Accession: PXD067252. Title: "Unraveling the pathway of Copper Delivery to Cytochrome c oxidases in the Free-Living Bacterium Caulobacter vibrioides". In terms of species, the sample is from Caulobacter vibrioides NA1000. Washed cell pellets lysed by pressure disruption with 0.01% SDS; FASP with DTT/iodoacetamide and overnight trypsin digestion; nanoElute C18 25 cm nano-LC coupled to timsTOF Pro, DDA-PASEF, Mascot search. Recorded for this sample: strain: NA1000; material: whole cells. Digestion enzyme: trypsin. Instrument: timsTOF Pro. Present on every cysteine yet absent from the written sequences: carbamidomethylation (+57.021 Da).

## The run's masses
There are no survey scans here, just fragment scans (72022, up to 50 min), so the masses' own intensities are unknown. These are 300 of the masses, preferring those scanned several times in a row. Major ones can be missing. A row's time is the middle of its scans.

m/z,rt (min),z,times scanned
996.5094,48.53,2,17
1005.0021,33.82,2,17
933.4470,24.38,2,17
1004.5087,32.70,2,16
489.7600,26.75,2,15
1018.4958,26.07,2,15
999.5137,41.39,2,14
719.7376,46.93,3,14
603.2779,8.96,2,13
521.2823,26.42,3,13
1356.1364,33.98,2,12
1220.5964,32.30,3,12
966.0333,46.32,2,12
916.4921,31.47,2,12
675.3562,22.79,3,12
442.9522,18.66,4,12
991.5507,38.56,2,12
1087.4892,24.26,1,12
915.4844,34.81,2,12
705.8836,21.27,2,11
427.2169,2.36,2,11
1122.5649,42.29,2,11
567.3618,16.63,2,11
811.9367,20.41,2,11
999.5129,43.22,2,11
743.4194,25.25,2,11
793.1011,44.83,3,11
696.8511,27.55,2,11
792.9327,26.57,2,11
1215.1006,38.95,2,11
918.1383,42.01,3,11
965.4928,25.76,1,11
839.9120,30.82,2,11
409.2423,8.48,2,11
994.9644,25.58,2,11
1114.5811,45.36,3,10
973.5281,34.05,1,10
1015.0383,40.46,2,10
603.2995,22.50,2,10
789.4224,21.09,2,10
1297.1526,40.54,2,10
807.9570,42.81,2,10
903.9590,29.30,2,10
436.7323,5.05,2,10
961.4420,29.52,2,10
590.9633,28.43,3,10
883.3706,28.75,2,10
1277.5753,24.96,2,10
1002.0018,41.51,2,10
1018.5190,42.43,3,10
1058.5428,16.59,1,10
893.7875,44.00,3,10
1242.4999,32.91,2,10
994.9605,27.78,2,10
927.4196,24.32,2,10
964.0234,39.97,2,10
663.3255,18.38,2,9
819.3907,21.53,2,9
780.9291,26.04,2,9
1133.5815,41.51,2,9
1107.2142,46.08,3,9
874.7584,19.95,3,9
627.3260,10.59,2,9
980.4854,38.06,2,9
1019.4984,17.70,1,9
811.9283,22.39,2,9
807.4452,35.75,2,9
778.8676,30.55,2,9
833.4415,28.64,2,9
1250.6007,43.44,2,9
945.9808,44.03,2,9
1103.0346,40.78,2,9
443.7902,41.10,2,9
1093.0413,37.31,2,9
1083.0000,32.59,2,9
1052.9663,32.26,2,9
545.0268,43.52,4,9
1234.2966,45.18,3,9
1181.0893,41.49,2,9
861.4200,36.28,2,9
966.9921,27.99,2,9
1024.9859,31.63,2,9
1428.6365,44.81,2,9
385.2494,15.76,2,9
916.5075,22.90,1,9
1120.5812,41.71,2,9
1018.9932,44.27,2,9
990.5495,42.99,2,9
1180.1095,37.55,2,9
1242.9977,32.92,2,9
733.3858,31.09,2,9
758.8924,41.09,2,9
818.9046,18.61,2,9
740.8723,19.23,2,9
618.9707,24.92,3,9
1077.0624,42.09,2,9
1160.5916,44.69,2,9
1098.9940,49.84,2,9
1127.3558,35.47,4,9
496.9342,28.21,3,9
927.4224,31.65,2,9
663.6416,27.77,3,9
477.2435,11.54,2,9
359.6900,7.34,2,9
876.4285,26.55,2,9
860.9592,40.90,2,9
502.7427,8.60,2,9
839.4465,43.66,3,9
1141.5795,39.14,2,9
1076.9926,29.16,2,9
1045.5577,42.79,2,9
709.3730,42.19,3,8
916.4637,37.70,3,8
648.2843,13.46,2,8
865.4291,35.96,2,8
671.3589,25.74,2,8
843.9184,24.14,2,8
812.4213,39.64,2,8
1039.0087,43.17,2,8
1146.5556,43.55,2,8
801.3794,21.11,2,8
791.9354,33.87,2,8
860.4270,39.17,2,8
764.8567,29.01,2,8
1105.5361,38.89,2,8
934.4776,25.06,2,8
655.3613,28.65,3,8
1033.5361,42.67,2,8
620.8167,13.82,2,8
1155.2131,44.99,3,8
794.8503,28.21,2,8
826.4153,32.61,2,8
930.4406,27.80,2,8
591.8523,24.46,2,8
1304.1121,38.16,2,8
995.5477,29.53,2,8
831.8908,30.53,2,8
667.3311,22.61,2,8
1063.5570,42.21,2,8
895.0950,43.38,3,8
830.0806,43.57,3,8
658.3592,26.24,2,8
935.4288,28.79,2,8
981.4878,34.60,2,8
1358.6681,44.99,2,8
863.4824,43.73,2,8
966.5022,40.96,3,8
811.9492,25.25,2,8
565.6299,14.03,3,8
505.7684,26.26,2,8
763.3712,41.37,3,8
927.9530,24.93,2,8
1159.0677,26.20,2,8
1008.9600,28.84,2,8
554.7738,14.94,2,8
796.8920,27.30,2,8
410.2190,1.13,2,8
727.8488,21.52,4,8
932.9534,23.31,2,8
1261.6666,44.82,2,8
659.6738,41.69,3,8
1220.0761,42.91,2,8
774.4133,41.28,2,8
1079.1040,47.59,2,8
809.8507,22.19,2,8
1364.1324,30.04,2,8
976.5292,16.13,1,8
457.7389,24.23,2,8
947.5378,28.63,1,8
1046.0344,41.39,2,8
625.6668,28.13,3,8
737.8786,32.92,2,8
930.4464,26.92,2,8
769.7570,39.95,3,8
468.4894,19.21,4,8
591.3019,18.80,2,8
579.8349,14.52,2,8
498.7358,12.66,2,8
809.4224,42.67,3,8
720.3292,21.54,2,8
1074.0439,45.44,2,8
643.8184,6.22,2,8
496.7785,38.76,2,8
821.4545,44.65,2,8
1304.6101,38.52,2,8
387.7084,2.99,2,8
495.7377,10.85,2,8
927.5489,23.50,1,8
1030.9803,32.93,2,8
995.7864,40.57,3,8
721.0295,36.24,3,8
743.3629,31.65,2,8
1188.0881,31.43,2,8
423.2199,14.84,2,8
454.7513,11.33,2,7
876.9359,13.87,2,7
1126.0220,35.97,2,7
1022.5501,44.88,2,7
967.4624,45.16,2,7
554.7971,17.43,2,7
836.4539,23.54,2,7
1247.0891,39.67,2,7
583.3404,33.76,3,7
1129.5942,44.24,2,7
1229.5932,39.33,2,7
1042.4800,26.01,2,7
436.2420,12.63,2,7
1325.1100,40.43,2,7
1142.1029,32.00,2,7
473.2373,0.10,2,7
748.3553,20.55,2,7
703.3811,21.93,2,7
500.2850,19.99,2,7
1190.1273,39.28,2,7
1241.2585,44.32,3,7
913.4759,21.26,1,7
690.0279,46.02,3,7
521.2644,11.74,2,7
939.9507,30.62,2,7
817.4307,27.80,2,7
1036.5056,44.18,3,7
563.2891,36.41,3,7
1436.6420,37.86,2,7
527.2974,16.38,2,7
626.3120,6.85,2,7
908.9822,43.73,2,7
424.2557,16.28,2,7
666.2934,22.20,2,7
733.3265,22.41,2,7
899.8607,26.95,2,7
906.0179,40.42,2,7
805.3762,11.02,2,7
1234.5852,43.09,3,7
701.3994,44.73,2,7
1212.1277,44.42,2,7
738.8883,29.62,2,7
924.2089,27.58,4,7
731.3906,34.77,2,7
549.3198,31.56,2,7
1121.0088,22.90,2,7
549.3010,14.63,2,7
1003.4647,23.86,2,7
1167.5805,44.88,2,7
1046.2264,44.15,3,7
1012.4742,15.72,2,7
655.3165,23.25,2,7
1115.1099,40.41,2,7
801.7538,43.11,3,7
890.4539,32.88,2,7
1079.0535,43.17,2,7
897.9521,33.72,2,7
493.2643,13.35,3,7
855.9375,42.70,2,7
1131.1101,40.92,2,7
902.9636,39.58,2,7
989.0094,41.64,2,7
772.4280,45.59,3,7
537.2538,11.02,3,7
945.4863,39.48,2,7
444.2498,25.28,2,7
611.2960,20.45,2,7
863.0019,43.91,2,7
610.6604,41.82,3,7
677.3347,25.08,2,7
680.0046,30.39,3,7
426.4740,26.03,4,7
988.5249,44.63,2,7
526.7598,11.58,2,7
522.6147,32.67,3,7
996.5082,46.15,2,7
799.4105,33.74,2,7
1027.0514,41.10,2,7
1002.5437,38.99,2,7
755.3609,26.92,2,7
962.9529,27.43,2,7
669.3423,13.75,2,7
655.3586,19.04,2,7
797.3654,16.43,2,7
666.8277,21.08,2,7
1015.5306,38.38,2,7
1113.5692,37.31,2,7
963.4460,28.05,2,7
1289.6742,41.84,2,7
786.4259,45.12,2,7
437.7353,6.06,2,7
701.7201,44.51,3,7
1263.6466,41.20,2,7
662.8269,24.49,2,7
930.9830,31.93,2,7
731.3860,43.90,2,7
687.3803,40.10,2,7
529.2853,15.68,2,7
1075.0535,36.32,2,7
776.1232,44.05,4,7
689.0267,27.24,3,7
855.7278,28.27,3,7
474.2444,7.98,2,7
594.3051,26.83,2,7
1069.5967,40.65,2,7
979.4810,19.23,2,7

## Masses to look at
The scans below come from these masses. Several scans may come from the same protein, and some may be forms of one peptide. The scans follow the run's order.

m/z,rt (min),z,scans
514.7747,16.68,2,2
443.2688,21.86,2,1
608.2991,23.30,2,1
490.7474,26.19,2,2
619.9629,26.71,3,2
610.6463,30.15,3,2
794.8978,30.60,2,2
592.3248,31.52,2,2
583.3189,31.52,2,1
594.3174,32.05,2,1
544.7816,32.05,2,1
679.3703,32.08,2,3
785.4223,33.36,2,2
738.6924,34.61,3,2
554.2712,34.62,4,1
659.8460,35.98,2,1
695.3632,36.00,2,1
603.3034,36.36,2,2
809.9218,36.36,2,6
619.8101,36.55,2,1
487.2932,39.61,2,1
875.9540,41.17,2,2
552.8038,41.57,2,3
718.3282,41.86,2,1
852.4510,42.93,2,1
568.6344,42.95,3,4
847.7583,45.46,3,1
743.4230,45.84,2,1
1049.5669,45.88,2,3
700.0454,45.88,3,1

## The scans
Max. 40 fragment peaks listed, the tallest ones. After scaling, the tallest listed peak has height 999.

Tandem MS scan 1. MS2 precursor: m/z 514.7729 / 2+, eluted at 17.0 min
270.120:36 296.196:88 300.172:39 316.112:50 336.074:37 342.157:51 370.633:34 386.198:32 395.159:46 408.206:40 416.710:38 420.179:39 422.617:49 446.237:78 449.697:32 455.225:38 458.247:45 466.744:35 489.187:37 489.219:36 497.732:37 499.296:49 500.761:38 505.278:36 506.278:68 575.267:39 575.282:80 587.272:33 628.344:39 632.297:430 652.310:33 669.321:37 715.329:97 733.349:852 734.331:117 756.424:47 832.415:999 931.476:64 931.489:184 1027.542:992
Explained peaks: y4 (446.237); y5 +E (575.282); y6 +G (632.297); y7 +T (733.349); y8 +V (832.415); y8^2 (416.710); y9 +V (931.489); b3 +PVV (296.196); y3-NH3 (300.172); y7-H2O (715.329); y8-NH3^2 (408.206); internal GEE (316.112)
What it could be:
#1 PVVTGEEAAR (confidence 99%)
Protein: MviM-like NAD-dependent oxidoreductase (CCNA_02094, A0A0H3CB32)

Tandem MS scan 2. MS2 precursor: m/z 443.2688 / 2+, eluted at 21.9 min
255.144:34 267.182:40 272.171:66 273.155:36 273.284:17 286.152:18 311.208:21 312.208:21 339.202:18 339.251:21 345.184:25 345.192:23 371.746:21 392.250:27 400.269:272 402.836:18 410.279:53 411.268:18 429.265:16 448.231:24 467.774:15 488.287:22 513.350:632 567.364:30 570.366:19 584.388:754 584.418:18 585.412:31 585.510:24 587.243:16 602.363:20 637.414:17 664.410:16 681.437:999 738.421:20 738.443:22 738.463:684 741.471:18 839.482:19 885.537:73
Explained peaks: y2 +PR (272.171); y3 +K (400.269); y4 +L (513.350); y5 +A (584.388); y6 +P (681.437); y7 +G (738.463); y2-NH3 (255.144); y5-NH3 (567.364); y6-NH3 (664.410); internal GPAL (339.202); internal PALK (410.279)
What it could be:
#1 FGPALKPR (confidence 99%)
Protein: DUF4350 domain-containing protein (CCNA_00600, A0A0H3C665)

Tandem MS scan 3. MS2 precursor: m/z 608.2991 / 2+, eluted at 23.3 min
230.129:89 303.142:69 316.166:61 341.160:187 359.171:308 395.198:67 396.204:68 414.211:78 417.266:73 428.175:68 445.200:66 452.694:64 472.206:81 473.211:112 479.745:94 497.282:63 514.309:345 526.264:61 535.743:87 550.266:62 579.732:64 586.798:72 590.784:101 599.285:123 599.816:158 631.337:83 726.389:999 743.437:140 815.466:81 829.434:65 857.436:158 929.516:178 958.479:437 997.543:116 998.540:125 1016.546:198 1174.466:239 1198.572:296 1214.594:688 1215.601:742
Explained peaks: y4 (514.309); y6 +PD (726.389); y7 +M (857.436); y8 +T (958.479); y8^2 (479.745); b3 +WAT (359.171); y4-NH3 (497.282); b3-H2O (341.160); b4-H2O (472.206); a2 (230.129); p (1215.601)
What it could be:
#1 WATMPDPNRK (confidence 90%)
Protein: DUF4350 domain-containing protein (CCNA_00600, A0A0H3C665)

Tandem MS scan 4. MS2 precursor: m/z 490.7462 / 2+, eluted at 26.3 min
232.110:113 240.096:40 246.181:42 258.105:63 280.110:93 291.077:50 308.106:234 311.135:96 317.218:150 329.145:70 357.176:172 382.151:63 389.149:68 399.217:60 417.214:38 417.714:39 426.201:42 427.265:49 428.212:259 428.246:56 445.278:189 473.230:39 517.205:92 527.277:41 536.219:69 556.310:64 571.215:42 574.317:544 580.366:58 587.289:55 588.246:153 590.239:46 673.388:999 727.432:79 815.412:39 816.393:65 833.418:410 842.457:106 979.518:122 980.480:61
Explained peaks: y2 +VK (246.181); y3 +A (317.218); y4 +Q (445.278); y5 +E (574.317); y6 +V (673.388); y7 +C (833.418); y7^2 (417.214); b2 +FC (308.106); b4 +VE (536.219); y4-H2O (427.265); y4-NH3 (428.246); y5-H2O (556.310); y7-H2O (815.412); y7-NH3 (816.393); a2 (280.110); p (980.480); internal EQA-H2O (311.135); internal EQA (329.145); internal VEQ (357.176); internal CVE (389.149); internal VEQA (428.212); internal CVEQ (517.205); y7^2 isotope (417.714)
What it could be:
#1 FCVEQAVK (confidence 99%)
Protein: Aspartyl/glutamyl-tRNA(Asn/Gln) amidotransferase subunit B (gatB, Q9A5L1)

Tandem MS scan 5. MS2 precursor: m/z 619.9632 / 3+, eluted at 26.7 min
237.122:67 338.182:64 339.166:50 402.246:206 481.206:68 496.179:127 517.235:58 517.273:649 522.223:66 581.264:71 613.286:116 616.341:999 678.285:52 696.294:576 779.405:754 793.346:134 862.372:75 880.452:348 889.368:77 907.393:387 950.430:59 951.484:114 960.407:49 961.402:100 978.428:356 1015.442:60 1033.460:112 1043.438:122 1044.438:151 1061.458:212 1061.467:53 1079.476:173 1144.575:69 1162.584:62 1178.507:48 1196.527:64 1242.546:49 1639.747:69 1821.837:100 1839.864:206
Explained peaks: y3 +LNR (402.246); y4 +D (517.273); y5 +V (616.341); y6 +Y (779.405); y7 +T (880.452); y8 +A (951.484); y10 +PN (1162.584); b3 +SLH (338.182); b5 +DQ (581.264); b6 +D (696.294); b7 +P (793.346); b8 +N (907.393); b9 +A (978.428); b10 +T (1079.476); b11 +Y (1242.546); y10-H2O (1144.575); y14-H2O (1639.747); b6-H2O (678.285); b9-NH3 (961.402); b9-NH3^2 (481.206); b10-H2O (1061.467); a9 (950.430); internal HDQD (496.179)
What it could be:
#1 SLHDQDPNATYVDLNR (confidence 99%)
Protein: Aspartyl/glutamyl-tRNA(Asn/Gln) amidotransferase subunit B (gatB, Q9A5L1)

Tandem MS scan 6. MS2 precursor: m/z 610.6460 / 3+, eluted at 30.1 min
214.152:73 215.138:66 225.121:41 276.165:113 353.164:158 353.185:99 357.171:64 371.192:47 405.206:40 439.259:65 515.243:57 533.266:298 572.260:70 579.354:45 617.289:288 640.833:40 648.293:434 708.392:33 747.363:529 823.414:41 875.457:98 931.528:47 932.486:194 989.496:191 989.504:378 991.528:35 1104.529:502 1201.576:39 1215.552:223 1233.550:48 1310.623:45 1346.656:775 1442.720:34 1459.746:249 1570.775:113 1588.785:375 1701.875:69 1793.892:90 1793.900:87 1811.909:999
Explained peaks: y2 +TR (276.165); y3 +E (405.206); y4 +Q (533.266); y5 +D (648.293); y6 +V (747.363); y7 +K (875.457); y8 +G (932.486); y9 +G (989.504); y10 +D (1104.529); y11^2 +E (617.289); y12 +L (1346.656); y13 +I (1459.746); y14 +E (1588.785); y15 +I (1701.875); b3 +QIE (371.192); y11-H2O (1215.552); y13-NH3 (1442.720); y14-H2O (1570.775); b2-NH3 (225.121); b3-H2O (353.185); b5-H2O (579.354); b6-H2O (708.392); b7-H2O (823.414); b12-NH3^2 (640.833); a2 (214.152)
What it could be:
#1 QIEILEDGGKVDQETR (confidence 99%)
Protein: Aspartyl/glutamyl-tRNA(Asn/Gln) amidotransferase subunit B (gatB, Q9A5L1)

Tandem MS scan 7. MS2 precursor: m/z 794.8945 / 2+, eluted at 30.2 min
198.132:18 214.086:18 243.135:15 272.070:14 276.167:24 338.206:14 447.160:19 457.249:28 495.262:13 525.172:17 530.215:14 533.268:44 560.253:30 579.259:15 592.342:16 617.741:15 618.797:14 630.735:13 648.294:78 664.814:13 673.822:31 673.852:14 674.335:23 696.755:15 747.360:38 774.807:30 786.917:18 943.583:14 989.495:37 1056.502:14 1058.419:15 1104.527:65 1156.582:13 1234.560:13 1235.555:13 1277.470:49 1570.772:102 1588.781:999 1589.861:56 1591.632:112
Compared with scan 6, this peptide measures about 241.14 Da lighter. Shared peaks include that scan's y2, y4, y5, y6, y9 and y10.
Explained peaks: y2 +TR (276.167); y4 +QE (533.268); y5 +D (648.294); y6 +V (747.360); y9 +GGK (989.495); y9^2 (495.262); y10 +D (1104.527); y12^2 +LE (673.822); b2 +EI (243.135); b10 (1056.502); y12-H2O^2 (664.814); b3-H2O (338.206); p (1588.781)
What it could be:
#1 EILEDGGKVDQETR (confidence 99%)
Protein: Aspartyl/glutamyl-tRNA(Asn/Gln) amidotransferase subunit B (gatB, Q9A5L1)

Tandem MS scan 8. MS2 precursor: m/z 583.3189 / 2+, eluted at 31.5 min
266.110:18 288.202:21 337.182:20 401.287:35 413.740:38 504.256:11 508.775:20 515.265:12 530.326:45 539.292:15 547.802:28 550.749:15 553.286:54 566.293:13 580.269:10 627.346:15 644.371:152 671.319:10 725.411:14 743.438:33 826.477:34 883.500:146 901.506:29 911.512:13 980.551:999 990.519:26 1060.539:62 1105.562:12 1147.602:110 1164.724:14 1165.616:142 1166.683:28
Explained peaks: y2 +LR (288.202); y3 +L (401.287); y4 +E (530.326); y5 +N (644.371); y6 +V (743.438); y7 +T(-18.01) (826.477); y7^2 (413.740); y8 +G (883.500); y9 +P (980.551); y10^2 +N (547.802); y5-NH3 (627.346); y10-NH3^2 (539.292); b3-NH3 (266.110); b6-H2O (504.256); internal PGT(-18.01)VNE (580.269)
What it could be:
#1 ANPGT(-18.01)VNELLR (confidence 90%)
Protein: Aspartyl/glutamyl-tRNA(Asn/Gln) amidotransferase subunit B (gatB, Q9A5L1)

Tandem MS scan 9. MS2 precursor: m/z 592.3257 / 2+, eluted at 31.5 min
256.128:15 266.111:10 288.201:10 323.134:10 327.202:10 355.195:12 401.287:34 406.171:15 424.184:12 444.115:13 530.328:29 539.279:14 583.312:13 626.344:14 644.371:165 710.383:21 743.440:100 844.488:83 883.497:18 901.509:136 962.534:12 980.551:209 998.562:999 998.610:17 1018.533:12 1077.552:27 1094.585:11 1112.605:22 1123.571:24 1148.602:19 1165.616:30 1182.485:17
Compared with scan 8, the neutral mass is about 18.01 Da heavier. Recurring here: scan 8's y2, y3, y4, y5 and y6. Moved by the same mass: scan 8's y7 to 844.488, y8 to 901.509, y9 to 998.562.
Explained peaks: y2 +LR (288.201); y3 +L (401.287); y4 +E (530.328); y5 +N (644.371); y6 +V (743.440); y7 +T (844.488); y8 +G (901.509); y9 +P (998.562); y10 +N (1112.605); y8-H2O (883.497); y9-H2O (980.551); y10-H2O (1094.585); b3-NH3 (266.111); b4-NH3 (323.134); b5-NH3 (424.184); internal PGT (256.128); internal PGTV (355.195)
What it could be:
#1 ANPGTVNELLR (confidence 99%)
Protein: Aspartyl/glutamyl-tRNA(Asn/Gln) amidotransferase subunit B (gatB, Q9A5L1)

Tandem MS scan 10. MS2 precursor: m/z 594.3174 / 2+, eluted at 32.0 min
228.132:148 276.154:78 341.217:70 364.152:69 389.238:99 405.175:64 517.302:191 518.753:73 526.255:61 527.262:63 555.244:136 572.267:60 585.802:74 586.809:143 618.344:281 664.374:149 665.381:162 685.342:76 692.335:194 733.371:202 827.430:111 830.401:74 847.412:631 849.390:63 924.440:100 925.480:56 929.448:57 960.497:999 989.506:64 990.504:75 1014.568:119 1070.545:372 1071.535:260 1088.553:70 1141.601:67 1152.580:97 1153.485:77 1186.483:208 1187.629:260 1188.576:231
Explained peaks: y2 +EK (276.154); y3 +I (389.238); y5 +GA (517.302); y6 +T (618.344); y7 +D (733.371); y8 +N (847.412); y9 +I (960.497); y10 +Q (1088.553); b2 +VQ (228.132); b3 +I (341.217); y10-H2O (1070.545); y10-NH3 (1071.535); p-NH3^2 (585.802); p (1187.629)
What it could be:
#1 VQINDTGAIEK (confidence 99%)
Protein: Aspartyl/glutamyl-tRNA(Asn/Gln) amidotransferase subunit B (gatB, Q9A5L1)

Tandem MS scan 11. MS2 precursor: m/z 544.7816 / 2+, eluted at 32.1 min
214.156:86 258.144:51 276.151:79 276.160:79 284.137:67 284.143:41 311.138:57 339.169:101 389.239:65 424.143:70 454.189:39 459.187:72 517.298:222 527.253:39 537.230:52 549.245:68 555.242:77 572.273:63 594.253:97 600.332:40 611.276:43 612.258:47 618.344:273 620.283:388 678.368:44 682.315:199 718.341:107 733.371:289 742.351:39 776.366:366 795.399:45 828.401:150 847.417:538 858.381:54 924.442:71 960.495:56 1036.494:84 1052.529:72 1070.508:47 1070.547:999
Relative to scan 10, this peptide measures about 99.07 Da lighter. The peaks in common include that scan's y2, y3, y5, y6, y7, y8 and y9.
Explained peaks: y2 +EK (276.160); y3 +I (389.239); y5 +GA (517.298); y6 +T (618.344); y7 +D (733.371); y8 +N (847.417); y9 +I (960.495); b5 (572.273); y2-H2O (258.144); y6-H2O (600.332); b3-NH3 (339.169); b4-NH3 (454.189); b5-NH3 (555.242); b6-H2O (611.276); b6-NH3 (612.258); b7-H2O (682.315); b8-H2O (795.399); b9-H2O (924.442); a2 (214.156)
What it could be:
#1 QINDTGAIEK (confidence 99%)
Protein: Aspartyl/glutamyl-tRNA(Asn/Gln) amidotransferase subunit B (gatB, Q9A5L1)

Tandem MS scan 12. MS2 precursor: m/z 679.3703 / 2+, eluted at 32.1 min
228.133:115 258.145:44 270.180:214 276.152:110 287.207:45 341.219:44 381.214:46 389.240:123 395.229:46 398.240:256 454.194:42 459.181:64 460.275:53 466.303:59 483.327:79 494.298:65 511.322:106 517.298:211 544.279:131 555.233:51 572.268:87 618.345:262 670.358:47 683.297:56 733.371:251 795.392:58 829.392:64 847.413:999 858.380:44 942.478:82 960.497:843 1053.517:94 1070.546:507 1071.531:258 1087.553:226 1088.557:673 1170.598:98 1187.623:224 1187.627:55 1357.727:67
Against scan 10, the neutral mass is about 170.11 Da heavier. The peaks in common include scan 10's y2, y3, y5, y6, y7, y8, y9 and y10. Moved by the same mass: scan 10's b2 to 398.240 (b4 here), b3 to 511.322 (b5 here).
Explained peaks: y2 +EK (276.152); y3 +I (389.240); y4 +A (460.275); y5 +G (517.298); y6 +T (618.345); y7 +D (733.371); y8 +N (847.413); y9 +I (960.497); y10 +Q (1088.557); y11 +V (1187.627); b3 +GLV (270.180); b4 +Q (398.240); b5 +I (511.322); y2-H2O (258.145); y9-H2O (942.478); y10-H2O (1070.546); y10-NH3 (1071.531); y11-NH3 (1170.598); b4-NH3 (381.214); b5-NH3 (494.298); a5 (483.327); p-H2O^2 (670.358); p (1357.727); internal VQ (228.133); internal LVQ (341.219)
What it could be:
#1 GLVQINDTGAIEK (confidence 99%)
Protein: Aspartyl/glutamyl-tRNA(Asn/Gln) amidotransferase subunit B (gatB, Q9A5L1)

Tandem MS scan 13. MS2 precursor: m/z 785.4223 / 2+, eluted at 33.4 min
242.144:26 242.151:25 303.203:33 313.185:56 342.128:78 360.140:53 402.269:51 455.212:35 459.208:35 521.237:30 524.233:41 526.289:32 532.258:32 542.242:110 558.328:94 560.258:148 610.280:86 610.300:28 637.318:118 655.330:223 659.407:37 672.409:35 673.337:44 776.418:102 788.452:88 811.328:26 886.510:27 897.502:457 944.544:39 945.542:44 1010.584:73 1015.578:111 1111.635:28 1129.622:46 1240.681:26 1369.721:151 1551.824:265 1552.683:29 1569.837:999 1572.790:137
Explained peaks: y5 (558.328); y8 +PEL (897.502); y9 +L (1010.584); y10 +T (1111.635); y11 +E (1240.681); y12 +E (1369.721); b4 (459.208); b5 +T (560.258); b6 +L (673.337); b5-H2O (542.242); b6-H2O (655.330); a5 (532.258); p-H2O^2 (776.418); p (1569.837); internal EET-H2O (342.128); internal EET (360.140); internal ELPD (455.212)
What it could be:
#1 SIEETLPELPDAKK (confidence 90%)
Protein: Aspartyl/glutamyl-tRNA(Asn/Gln) amidotransferase subunit B (gatB, Q9A5L1)
Further peaks fit a co-eluting peptide: QIAENAGVEGSIVVGK, 2+, precursor 785.92. Ions: b2 (242.151); y3 (303.203); b3 (313.185); y4 (402.269); y7 (659.407); y8 (788.452); y10 (944.544); y11 (1015.578); y12 (1129.622)

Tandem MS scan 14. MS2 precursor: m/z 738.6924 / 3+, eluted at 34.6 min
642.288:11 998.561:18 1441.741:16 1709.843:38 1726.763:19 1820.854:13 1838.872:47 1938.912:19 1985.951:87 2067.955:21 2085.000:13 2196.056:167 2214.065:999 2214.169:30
Explained peaks: y9 (998.561); y13 (1441.741); y15 +HM (1709.843); y16 +E (1838.872); y17 +F (1985.951); b5 (642.288); b15 (1726.763); b17 +IV (1938.912); b18 +E (2067.955); p (2214.065)
What it could be:
#1 EVFEHMWAGEGRPAEIVEK (confidence 99%)
Protein: Aspartyl/glutamyl-tRNA(Asn/Gln) amidotransferase subunit B (gatB, Q9A5L1)

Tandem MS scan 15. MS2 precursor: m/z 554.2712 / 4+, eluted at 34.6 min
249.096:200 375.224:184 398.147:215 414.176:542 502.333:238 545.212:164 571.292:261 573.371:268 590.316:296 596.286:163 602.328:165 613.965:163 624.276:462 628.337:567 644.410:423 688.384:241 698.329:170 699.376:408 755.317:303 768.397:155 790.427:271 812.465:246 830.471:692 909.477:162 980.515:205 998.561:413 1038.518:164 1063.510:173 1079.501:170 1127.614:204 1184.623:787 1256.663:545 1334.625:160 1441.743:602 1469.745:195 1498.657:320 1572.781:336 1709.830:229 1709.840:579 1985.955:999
The same neutral mass as scan 14, in a different charge state and at about the same time. The peaks in common include scan 14's y9, y13, y15 and y17.
Explained peaks: y3 +VEK (375.224); y6 +AEI (688.384); y9 +GRP (998.561); y10 +E (1127.614); y11 +G (1184.623); y12^2 +A (628.337); y13 +W (1441.743); y14 +M (1572.781); y15 +H (1709.840); y17 +FE (1985.955); b5-H2O (624.276); b6-H2O (755.317); internal EHM (398.147); internal FEH (414.176)
What it could be:
#1 EVFEHMWAGEGRPAEIVEK (confidence 99%)
Protein: Aspartyl/glutamyl-tRNA(Asn/Gln) amidotransferase subunit B (gatB, Q9A5L1)

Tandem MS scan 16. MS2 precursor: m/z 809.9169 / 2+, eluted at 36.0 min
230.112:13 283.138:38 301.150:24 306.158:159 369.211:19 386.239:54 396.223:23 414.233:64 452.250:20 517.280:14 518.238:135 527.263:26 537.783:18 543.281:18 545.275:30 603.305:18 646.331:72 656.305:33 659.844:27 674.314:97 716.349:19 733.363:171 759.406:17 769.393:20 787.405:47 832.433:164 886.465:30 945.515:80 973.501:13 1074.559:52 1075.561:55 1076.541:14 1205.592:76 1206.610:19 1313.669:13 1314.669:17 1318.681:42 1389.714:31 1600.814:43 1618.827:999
Explained peaks: y2 +MR (306.158); y4 +PD (518.238); y5 +K (646.331); y6 +S (733.363); y7 +V (832.433); y8 +I (945.515); y9 +E (1074.559); y9^2 (537.783); y10 +M (1205.592); y10^2 (603.305); y11 +L (1318.681); y11^2 (659.844); y12 +A (1389.714); b3 +AGT (230.112); b4 +A (301.150); b5 +L (414.233); b6 +M (545.275); b7 +E (674.314); b8 +I (787.405); b9 +V (886.465); b10 +S (973.501); b13 +KPD (1313.669); b4-H2O (283.138); b5-H2O (396.223); b6-H2O (527.263); b7-H2O (656.305); b8-H2O (769.393); a5 (386.239); a6 (517.280); a8 (759.406); p (1618.827); y9 isotope (1075.561); b13 isotope (1314.669)
What it could be:
#1 AGTALMEIVSKPDMR (confidence 99%)
Protein: Aspartyl/glutamyl-tRNA(Asn/Gln) amidotransferase subunit B (gatB, Q9A5L1)

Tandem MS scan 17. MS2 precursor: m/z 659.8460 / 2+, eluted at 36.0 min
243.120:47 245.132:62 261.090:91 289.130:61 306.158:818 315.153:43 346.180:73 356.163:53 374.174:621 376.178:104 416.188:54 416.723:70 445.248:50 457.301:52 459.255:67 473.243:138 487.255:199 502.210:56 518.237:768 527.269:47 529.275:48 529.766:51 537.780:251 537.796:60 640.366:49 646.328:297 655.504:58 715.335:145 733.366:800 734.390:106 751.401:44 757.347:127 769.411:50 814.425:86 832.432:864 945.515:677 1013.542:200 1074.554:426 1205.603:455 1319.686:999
Relative to scan 16, this peptide measures about 300.14 Da lighter. The peaks in common include scan 16's y4, y5, y6, y7, y8, y9, y9^2 and y10. Moved by the same mass: that scan's b6 to 245.132 (b2 here), b7 to 374.174 (b3 here), b8 to 487.255 (b4 here), b13 to 1013.542 (b9 here).
Explained peaks: y2 +MR (306.158); y4 +PD (518.237); y5 +K (646.328); y6 +S (733.366); y7 +V (832.432); y7^2 (416.723); y8 +I (945.515); y9 +E (1074.554); y9^2 (537.780); y10 +M (1205.603); b2 +LM (245.132); b3 +E (374.174); b4 +I (487.255); b9 (1013.542); y2-NH3 (289.130); y5-NH3^2 (315.153); y7-H2O (814.425); y9-NH3^2 (529.275); b3-H2O (356.163); a3 (346.180); internal ME (261.090); internal MEIV (473.243)
What it could be:
#1 LMEIVSKPDMR (confidence 99%)
Protein: Aspartyl/glutamyl-tRNA(Asn/Gln) amidotransferase subunit B (gatB, Q9A5L1)

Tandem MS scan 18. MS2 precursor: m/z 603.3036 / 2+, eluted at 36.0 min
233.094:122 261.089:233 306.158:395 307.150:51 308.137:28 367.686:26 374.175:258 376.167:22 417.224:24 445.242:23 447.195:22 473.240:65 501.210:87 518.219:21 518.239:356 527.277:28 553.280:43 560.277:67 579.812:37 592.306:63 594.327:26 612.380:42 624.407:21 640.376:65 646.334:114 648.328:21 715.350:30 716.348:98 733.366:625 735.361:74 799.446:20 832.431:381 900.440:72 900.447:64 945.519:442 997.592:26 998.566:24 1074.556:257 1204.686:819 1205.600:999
Compared with scan 17, this peptide measures about 113.08 Da lighter. The peaks in common include that scan's y2, y4, y5, y6, y7, y8 and y9. Shifted by that mass: that scan's b3 to 261.089 (b2 here), b4 to 374.175 (b3 here), b9 to 900.447 (b8 here).
Explained peaks: y2 +MR (306.158); y4 +PD (518.239); y5 +K (646.334); y6 +S (733.366); y7 +V (832.431); y8 +I (945.519); y9 +E (1074.556); b2 +ME (261.089); b3 +I (374.175); b4 +V (473.240); b5 +S (560.277); b8 +KPD (900.447); y4-NH3 (501.210); y6-H2O (715.350); y6-NH3 (716.348); a2 (233.094); p (1205.600)
What it could be:
#1 MEIVSKPDMR (confidence 99%)
Protein: Aspartyl/glutamyl-tRNA(Asn/Gln) amidotransferase subunit B (gatB, Q9A5L1)

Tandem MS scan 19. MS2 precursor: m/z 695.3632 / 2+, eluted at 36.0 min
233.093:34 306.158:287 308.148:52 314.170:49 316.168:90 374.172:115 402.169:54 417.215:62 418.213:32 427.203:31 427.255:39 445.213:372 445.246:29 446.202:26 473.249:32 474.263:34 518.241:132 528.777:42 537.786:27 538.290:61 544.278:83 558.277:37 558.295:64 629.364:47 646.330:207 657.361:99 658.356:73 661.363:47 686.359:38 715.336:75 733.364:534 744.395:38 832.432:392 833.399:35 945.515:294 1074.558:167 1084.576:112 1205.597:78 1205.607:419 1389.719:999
Against scan 17, this peptide measures about 71.03 Da heavier. Recurring here: that scan's y4, y5, y6, y7, y8, y9, y9^2 and y10. Moved by the same mass: scan 17's b2 to 316.168 (b3 here), b3 to 445.213 (b4 here), b4 to 558.295 (b5 here), b9 to 1084.576 (b10 here).
Explained peaks: y2 +MR (306.158); y4 +PD (518.241); y5 +K (646.330); y6 +S (733.364); y7 +V (832.432); y8 +I (945.515); y9 +E (1074.558); y9^2 (537.786); y10 +M (1205.597); b3 +ALM (316.168); b4 +E (445.213); b5 +I (558.295); b6 +V (657.361); b7 +S (744.395); b10 +KPD (1084.576); y9-H2O^2 (528.777); b4-H2O (427.203); a4 (417.215); a6 (629.364); p-H2O^2 (686.359); p (1389.719); internal LME (374.172)
What it could be:
#1 ALMEIVSKPDMR (confidence 99%)
Protein: Aspartyl/glutamyl-tRNA(Asn/Gln) amidotransferase subunit B (gatB, Q9A5L1)

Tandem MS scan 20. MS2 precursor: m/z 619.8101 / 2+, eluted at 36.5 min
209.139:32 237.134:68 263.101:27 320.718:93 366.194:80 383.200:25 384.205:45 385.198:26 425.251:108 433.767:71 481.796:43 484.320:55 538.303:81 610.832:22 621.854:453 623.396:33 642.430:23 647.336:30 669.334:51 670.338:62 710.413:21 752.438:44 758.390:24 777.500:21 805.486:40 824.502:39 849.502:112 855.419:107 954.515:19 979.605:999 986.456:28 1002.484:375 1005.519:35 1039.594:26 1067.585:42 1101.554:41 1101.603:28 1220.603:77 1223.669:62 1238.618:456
Explained peaks: y4 (538.303); y5 +M (669.334); y6 +W (855.419); y7 +F (1002.484); y8 +V (1101.554); b2 +HV (237.134); b3 +F (384.205); b3-H2O (366.194); a2 (209.139); p (1238.618)
What it could be:
#1 HVFWMYTVR (confidence 99%)
Protein: GDP-perosamine synthase (per, Q9A9H3)

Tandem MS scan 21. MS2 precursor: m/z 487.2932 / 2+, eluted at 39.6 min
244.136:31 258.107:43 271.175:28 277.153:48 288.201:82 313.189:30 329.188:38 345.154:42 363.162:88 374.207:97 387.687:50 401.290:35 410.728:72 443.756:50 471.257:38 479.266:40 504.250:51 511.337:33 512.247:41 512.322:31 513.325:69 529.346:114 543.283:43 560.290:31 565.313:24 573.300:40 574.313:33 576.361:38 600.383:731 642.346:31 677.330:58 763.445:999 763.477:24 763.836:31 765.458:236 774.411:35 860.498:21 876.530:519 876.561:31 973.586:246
Explained peaks: y2 +IR (288.201); y3 +L (401.290); y4 +Q (529.346); y5 +A (600.383); y6 +Y (763.445); y7 +L (876.530); b3 +PLY (374.207); b5 +AQ (573.300); y2-NH3 (271.175); y4-H2O (511.337); y4-NH3 (512.322); p (973.586); internal LY (277.153); internal AQL (313.189)
What it could be:
#1 PLYAQLIR (confidence 99%)
Protein: DUF4350 domain-containing protein (CCNA_00600, A0A0H3C665)

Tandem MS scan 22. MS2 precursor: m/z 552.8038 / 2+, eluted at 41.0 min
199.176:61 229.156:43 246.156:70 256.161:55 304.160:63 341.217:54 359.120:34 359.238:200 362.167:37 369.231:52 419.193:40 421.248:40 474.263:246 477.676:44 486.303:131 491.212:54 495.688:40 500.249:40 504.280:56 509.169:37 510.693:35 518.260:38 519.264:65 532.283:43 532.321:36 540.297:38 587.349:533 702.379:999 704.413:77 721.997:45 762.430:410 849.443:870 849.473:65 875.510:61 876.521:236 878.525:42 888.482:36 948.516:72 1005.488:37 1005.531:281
Explained peaks: y2 +AR (246.156); y3 +L (359.238); y4 +D (474.263); y5 +I (587.349); y6 +D (702.379); y7 +F (849.443); y8 +V (948.516); y9 +G (1005.531); b3 +VGV (256.161); b5 +FD (518.260); b5-H2O (500.249); internal VFD (362.167); internal GVFD (419.193); internal FDID (491.212)
What it could be:
#1 VGVFDIDLAR (confidence 99%)
Protein: MviM-like NAD-dependent oxidoreductase (CCNA_02094, A0A0H3CB32)

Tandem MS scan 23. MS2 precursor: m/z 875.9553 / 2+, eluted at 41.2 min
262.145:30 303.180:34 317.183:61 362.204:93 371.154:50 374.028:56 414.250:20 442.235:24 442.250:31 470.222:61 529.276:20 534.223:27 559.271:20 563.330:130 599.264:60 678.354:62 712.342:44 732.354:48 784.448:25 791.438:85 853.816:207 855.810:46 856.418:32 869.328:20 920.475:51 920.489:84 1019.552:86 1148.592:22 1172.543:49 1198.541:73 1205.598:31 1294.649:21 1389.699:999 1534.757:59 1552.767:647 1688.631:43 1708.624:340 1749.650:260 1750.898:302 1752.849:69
Explained peaks: y2 +QR (303.180); y4 +FL (563.330); y5 +D (678.354); y6 +I (791.438); y7 +E (920.489); y8 +V (1019.552); y9 +E (1148.592); y10 +G (1205.598); y12 +PS (1389.699); y13 +Y (1552.767); b3 +VVY (362.204); b7 (732.354); y13-H2O (1534.757); p (1750.898); internal PSGE (371.154); internal PSGEV (470.222); internal PSGEVE (599.264)
What it could be:
#1 VVYPSGEVEIDFLQR (confidence 99%)
Protein: MviM-like NAD-dependent oxidoreductase (CCNA_02094, A0A0H3CB32)

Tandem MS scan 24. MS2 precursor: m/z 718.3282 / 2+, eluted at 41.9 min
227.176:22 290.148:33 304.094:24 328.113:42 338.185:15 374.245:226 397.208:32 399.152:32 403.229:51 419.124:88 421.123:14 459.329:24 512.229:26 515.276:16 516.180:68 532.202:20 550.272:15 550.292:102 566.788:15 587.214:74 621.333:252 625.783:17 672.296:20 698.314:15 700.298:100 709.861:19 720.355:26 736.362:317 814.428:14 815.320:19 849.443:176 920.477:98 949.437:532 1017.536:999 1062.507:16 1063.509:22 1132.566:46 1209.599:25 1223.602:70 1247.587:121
Explained peaks: y2 +DR (290.148); y3 +L (403.229); y4 +F (550.292); y5 +A (621.333); y6 +D (736.362); y7 +L (849.443); y8 +A (920.477); y9 +P (1017.536); y10 +D (1132.566); y10^2 (566.788); y11 +D (1247.587); b3 +GMD (304.094); b4 +D (419.124); b5 +P (516.180); b6 +A (587.214); b7 +L (700.298); b8 +D (815.320); internal DDP (328.113); internal DPAL (397.208); internal DDPA (399.152)
What it could be:
#1 GMDDPALDAFLDR (confidence 99%)
Protein: DUF4350 domain-containing protein (CCNA_00600, A0A0H3C665)

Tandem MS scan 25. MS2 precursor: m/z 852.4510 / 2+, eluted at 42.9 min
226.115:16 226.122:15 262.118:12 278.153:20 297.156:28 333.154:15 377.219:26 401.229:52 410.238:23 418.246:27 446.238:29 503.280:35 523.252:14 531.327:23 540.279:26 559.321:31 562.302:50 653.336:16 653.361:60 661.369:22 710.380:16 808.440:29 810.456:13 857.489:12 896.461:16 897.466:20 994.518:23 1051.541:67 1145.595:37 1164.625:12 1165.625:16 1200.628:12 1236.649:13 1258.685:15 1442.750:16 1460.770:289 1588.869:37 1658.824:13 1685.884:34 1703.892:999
Explained peaks: y2 +MK (278.153); y3 +V (377.219); y5 +GQ (562.302); y6 +V (661.369); y7 +F (808.440); y8 +W (994.518); y9 +G (1051.541); y10 +L (1164.625); y13 +PQA (1460.770); y14 +K (1588.869); b5 (540.279); b6 +L (653.361); b7 +G (710.380); b8 +W (896.461); b2-H2O (226.122); b5-NH3 (523.252); p (1703.892); internal PQA (297.156); internal PQAL (410.238); internal PQALGW (653.336); y10 isotope (1165.625)
What it could be:
#1 DKPQALGWFVGQVMK (confidence 99%)
Protein: Aspartyl/glutamyl-tRNA(Asn/Gln) amidotransferase subunit B (gatB, Q9A5L1)

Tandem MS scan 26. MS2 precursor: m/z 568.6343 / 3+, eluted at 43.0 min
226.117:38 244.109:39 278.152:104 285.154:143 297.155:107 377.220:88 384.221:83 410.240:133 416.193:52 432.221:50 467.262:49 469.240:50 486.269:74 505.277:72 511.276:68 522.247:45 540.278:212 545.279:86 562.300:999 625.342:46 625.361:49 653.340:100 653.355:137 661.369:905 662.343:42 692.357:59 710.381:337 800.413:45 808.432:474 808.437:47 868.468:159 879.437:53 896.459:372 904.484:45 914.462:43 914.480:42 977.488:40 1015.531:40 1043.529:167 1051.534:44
The same neutral mass as scan 25, in a different charge state and at about the same time. The peaks in common include that scan's b7, b8, y2, y3, y5, y6, y7 and y9.
Explained peaks: y2 +MK (278.152); y3 +V (377.220); y4 +Q (505.277); y5 +G (562.300); y6 +V (661.369); y7 +F (808.437); y9 +GW (1051.534); b4 (469.240); b5 +A (540.278); b6 +L (653.355); b7 +G (710.381); b8 +W (896.459); b9 +F (1043.529); y5-NH3 (545.279); y8-NH3 (977.488); b2-H2O (226.117); b8-NH3 (879.437); a6 (625.361); a8 (868.468); a9 (1015.531); internal GW (244.109); internal VGQ (285.154); internal PQA (297.155); internal VGQV (384.221); internal PQAL (410.240); internal GQVM (416.193); internal FVGQ (432.221); internal PQALG (467.262); internal PQALGW (653.340)
What it could be:
#1 DKPQALGWFVGQVMK (confidence 99%)
Protein: Aspartyl/glutamyl-tRNA(Asn/Gln) amidotransferase subunit B (gatB, Q9A5L1)

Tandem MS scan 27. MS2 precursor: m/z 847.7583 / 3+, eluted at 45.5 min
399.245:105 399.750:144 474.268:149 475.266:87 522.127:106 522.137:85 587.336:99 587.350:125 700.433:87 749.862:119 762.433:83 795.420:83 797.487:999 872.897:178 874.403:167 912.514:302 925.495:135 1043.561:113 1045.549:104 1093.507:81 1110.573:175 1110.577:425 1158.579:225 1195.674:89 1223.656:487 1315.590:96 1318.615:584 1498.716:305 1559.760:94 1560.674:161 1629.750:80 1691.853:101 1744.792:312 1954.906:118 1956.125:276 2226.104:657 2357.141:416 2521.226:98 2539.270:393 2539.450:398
Explained peaks: y4 (474.268); y5 +L (587.350); y6 +I (700.433); y7 +P (797.487); y7^2 (399.245); y8 +D (912.514); y9 +M (1043.561); y10 +D (1158.579); y11 +C (1318.615); y13 +QI (1559.760); y19 (2226.104); y20 +M (2357.141); b7 (762.433); b8 +Y (925.495); b10 +GQ (1110.577); b11 +I (1223.656); b13 +CD (1498.716); b13^2 (749.862); b14 +M (1629.750); b15 +D (1744.792); b15^2 (872.897); b17 +PI (1954.906)
What it could be:
#1 AIMPVHLYGQICDMDPILEVAR (confidence 99%)
Protein: GDP-perosamine synthase (per, Q9A9H3)

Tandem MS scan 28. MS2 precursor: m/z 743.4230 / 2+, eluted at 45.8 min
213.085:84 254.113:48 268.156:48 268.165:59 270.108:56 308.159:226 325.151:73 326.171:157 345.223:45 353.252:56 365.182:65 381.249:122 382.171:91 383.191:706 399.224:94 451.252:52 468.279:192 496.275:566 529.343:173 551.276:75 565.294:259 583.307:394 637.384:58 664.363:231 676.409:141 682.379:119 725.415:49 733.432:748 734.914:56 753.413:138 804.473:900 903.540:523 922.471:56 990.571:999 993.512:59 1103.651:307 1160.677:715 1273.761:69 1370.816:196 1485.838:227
Explained peaks: y3 +AVR (345.223); y5 +LA (529.343); y6 +F (676.409); y7 +G (733.432); y8 +A (804.473); y9 +V (903.540); y10 +S (990.571); y11 +L (1103.651); y12 +G (1160.677); y13 +L (1273.761); y13^2 (637.384); y14 +P (1370.816); b2 +DP (213.085); b3 +L (326.171); b4 +G (383.191); b5 +L (496.275); b6 +S (583.307); b7 +V (682.379); b8 +A (753.413); b3-H2O (308.159); b4-H2O (365.182); b6-H2O (565.294); b7-H2O (664.363); a5 (468.279); a8 (725.415); p-NH3^2 (734.914); p (1485.838); internal PLG (268.165); internal PLGL (381.249)
What it could be:
#1 DPLGLSVAGFLAAVR (confidence 99%)
Protein: MviM-like NAD-dependent oxidoreductase (CCNA_02094, A0A0H3CB32)

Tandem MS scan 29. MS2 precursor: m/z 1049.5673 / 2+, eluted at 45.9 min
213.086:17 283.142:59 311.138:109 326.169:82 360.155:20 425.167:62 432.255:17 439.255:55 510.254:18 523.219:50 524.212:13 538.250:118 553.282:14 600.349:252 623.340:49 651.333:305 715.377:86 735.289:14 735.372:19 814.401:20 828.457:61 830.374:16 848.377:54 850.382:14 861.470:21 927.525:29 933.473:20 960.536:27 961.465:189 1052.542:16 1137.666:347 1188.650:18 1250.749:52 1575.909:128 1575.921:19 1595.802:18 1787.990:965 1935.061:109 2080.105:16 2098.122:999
Explained peaks: y3 +WVK (432.255); y5 +PA (600.349); y6 +D (715.377); y7 +L (828.457); y8 +V (927.525); y10 +PL (1137.666); y11 +L (1250.749); y14 +PDL (1575.909); y16 +PD (1787.990); y17 +F (1935.061); b2 +YF (311.138); b4 +PD (523.219); b7 +PDL (848.377); b8 +L (961.465); b7-H2O (830.374); a2 (283.142); a8 (933.473); p (2098.122); internal PD (213.086); internal PDL (326.169); internal FPD (360.155); internal PDPD (425.167); internal PDLL (439.255); internal PDPDL (538.250); internal PDPDLL (651.333)
What it could be:
#1 YFPDPDLLPLVLDPAWVK (confidence 99%)
Protein: Aspartyl/glutamyl-tRNA(Asn/Gln) amidotransferase subunit B (gatB, Q9A5L1)

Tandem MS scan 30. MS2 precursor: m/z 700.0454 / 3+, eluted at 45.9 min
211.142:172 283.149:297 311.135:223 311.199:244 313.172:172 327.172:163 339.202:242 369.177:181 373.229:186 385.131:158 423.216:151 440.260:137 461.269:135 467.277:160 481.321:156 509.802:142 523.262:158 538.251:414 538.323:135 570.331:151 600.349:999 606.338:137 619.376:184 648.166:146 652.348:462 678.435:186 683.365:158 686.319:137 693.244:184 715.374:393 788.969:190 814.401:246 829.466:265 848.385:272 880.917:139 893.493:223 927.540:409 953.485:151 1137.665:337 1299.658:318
Same neutral mass as scan 29, in a different charge state and at about the same time. Recurring here: that scan's b2, b7, y5, y6, y8 and y10.
Explained peaks: y5 (600.349); y6 +D (715.374); y8 +VL (927.540); y10 +PL (1137.665); b2 +YF (311.135); b7 (848.385); a2 (283.149); internal PDPDL (538.251); internal PLVLD (538.323)
What it could be:
#1 YFPDPDLLPLVLDPAWVK (confidence 90%)
Protein: Aspartyl/glutamyl-tRNA(Asn/Gln) amidotransferase subunit B (gatB, Q9A5L1)

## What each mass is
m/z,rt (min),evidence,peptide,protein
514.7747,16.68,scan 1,PVVTGEEAAR,MviM-like NAD-dependent oxidoreductase (A0A0H3CB32)
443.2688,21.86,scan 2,FGPALKPR,DUF4350 domain-containing protein (A0A0H3C665)
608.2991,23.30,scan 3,WATMPDPNRK,DUF4350 domain-containing protein (A0A0H3C665)
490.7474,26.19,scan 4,FCVEQAVK,gatB
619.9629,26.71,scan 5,SLHDQDPNATYVDLNR,gatB
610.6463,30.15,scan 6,QIEILEDGGKVDQETR,gatB
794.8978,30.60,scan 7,EILEDGGKVDQETR,gatB
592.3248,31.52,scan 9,ANPGTVNELLR,gatB
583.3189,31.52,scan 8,ANPGT(-18.01)VNELLR,gatB
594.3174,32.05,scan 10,VQINDTGAIEK,gatB
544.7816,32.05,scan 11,QINDTGAIEK,gatB
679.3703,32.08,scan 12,GLVQINDTGAIEK,gatB
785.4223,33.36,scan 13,SIEETLPELPDAKK,gatB
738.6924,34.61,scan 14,EVFEHMWAGEGRPAEIVEK,gatB
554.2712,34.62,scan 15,EVFEHMWAGEGRPAEIVEK,gatB
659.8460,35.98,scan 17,LMEIVSKPDMR,gatB
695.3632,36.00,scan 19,ALMEIVSKPDMR,gatB
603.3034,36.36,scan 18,MEIVSKPDMR,gatB
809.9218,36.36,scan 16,AGTALMEIVSKPDMR,gatB
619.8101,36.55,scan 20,HVFWMYTVR,per
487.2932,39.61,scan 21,PLYAQLIR,DUF4350 domain-containing protein (A0A0H3C665)
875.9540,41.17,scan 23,VVYPSGEVEIDFLQR,MviM-like NAD-dependent oxidoreductase (A0A0H3CB32)
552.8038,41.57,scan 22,VGVFDIDLAR,MviM-like NAD-dependent oxidoreductase (A0A0H3CB32)
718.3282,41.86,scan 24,GMDDPALDAFLDR,DUF4350 domain-containing protein (A0A0H3C665)
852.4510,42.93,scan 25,DKPQALGWFVGQVMK,gatB
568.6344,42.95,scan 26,DKPQALGWFVGQVMK,gatB
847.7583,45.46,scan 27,AIMPVHLYGQICDMDPILEVAR,per
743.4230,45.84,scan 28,DPLGLSVAGFLAAVR,MviM-like NAD-dependent oxidoreductase (A0A0H3CB32)
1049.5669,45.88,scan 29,YFPDPDLLPLVLDPAWVK,gatB
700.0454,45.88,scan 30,YFPDPDLLPLVLDPAWVK,gatB

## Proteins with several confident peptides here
- Scans 1, 22, 23 and 28: 4 peptides of MviM-like NAD-dependent oxidoreductase (CCNA_02094, A0A0H3CB32). These scans cover residues 32-41, 226-240, 262-276 and 282-291 of its 305 residues.
- Scans 2, 3, 21 and 24: 4 peptides of DUF4350 domain-containing protein (CCNA_00600, A0A0H3C665). These scans cover residues 119-128, 297-304, 333-340 and 352-364 of its 409 residues.
- Scans 4, 5, 6, 7, 8, 9, 10, 11, 12, 13, 14, 15, 16, 17, 18, 19, 25, 26, 29 and 30: 16 peptides of Aspartyl/glutamyl-tRNA(Asn/Gln) amidotransferase subunit B (gatB, Q9A5L1). These scans cover residues 66-73, 143-173, 256-271, 294-325, 412-430, 432-444, 462-476 and 482-492 of its 498 residues.
- Scans 20 and 27: 2 peptides of GDP-perosamine synthase (per, Q9A9H3). These scans cover residues 127-148 and 283-291 of its 371 residues.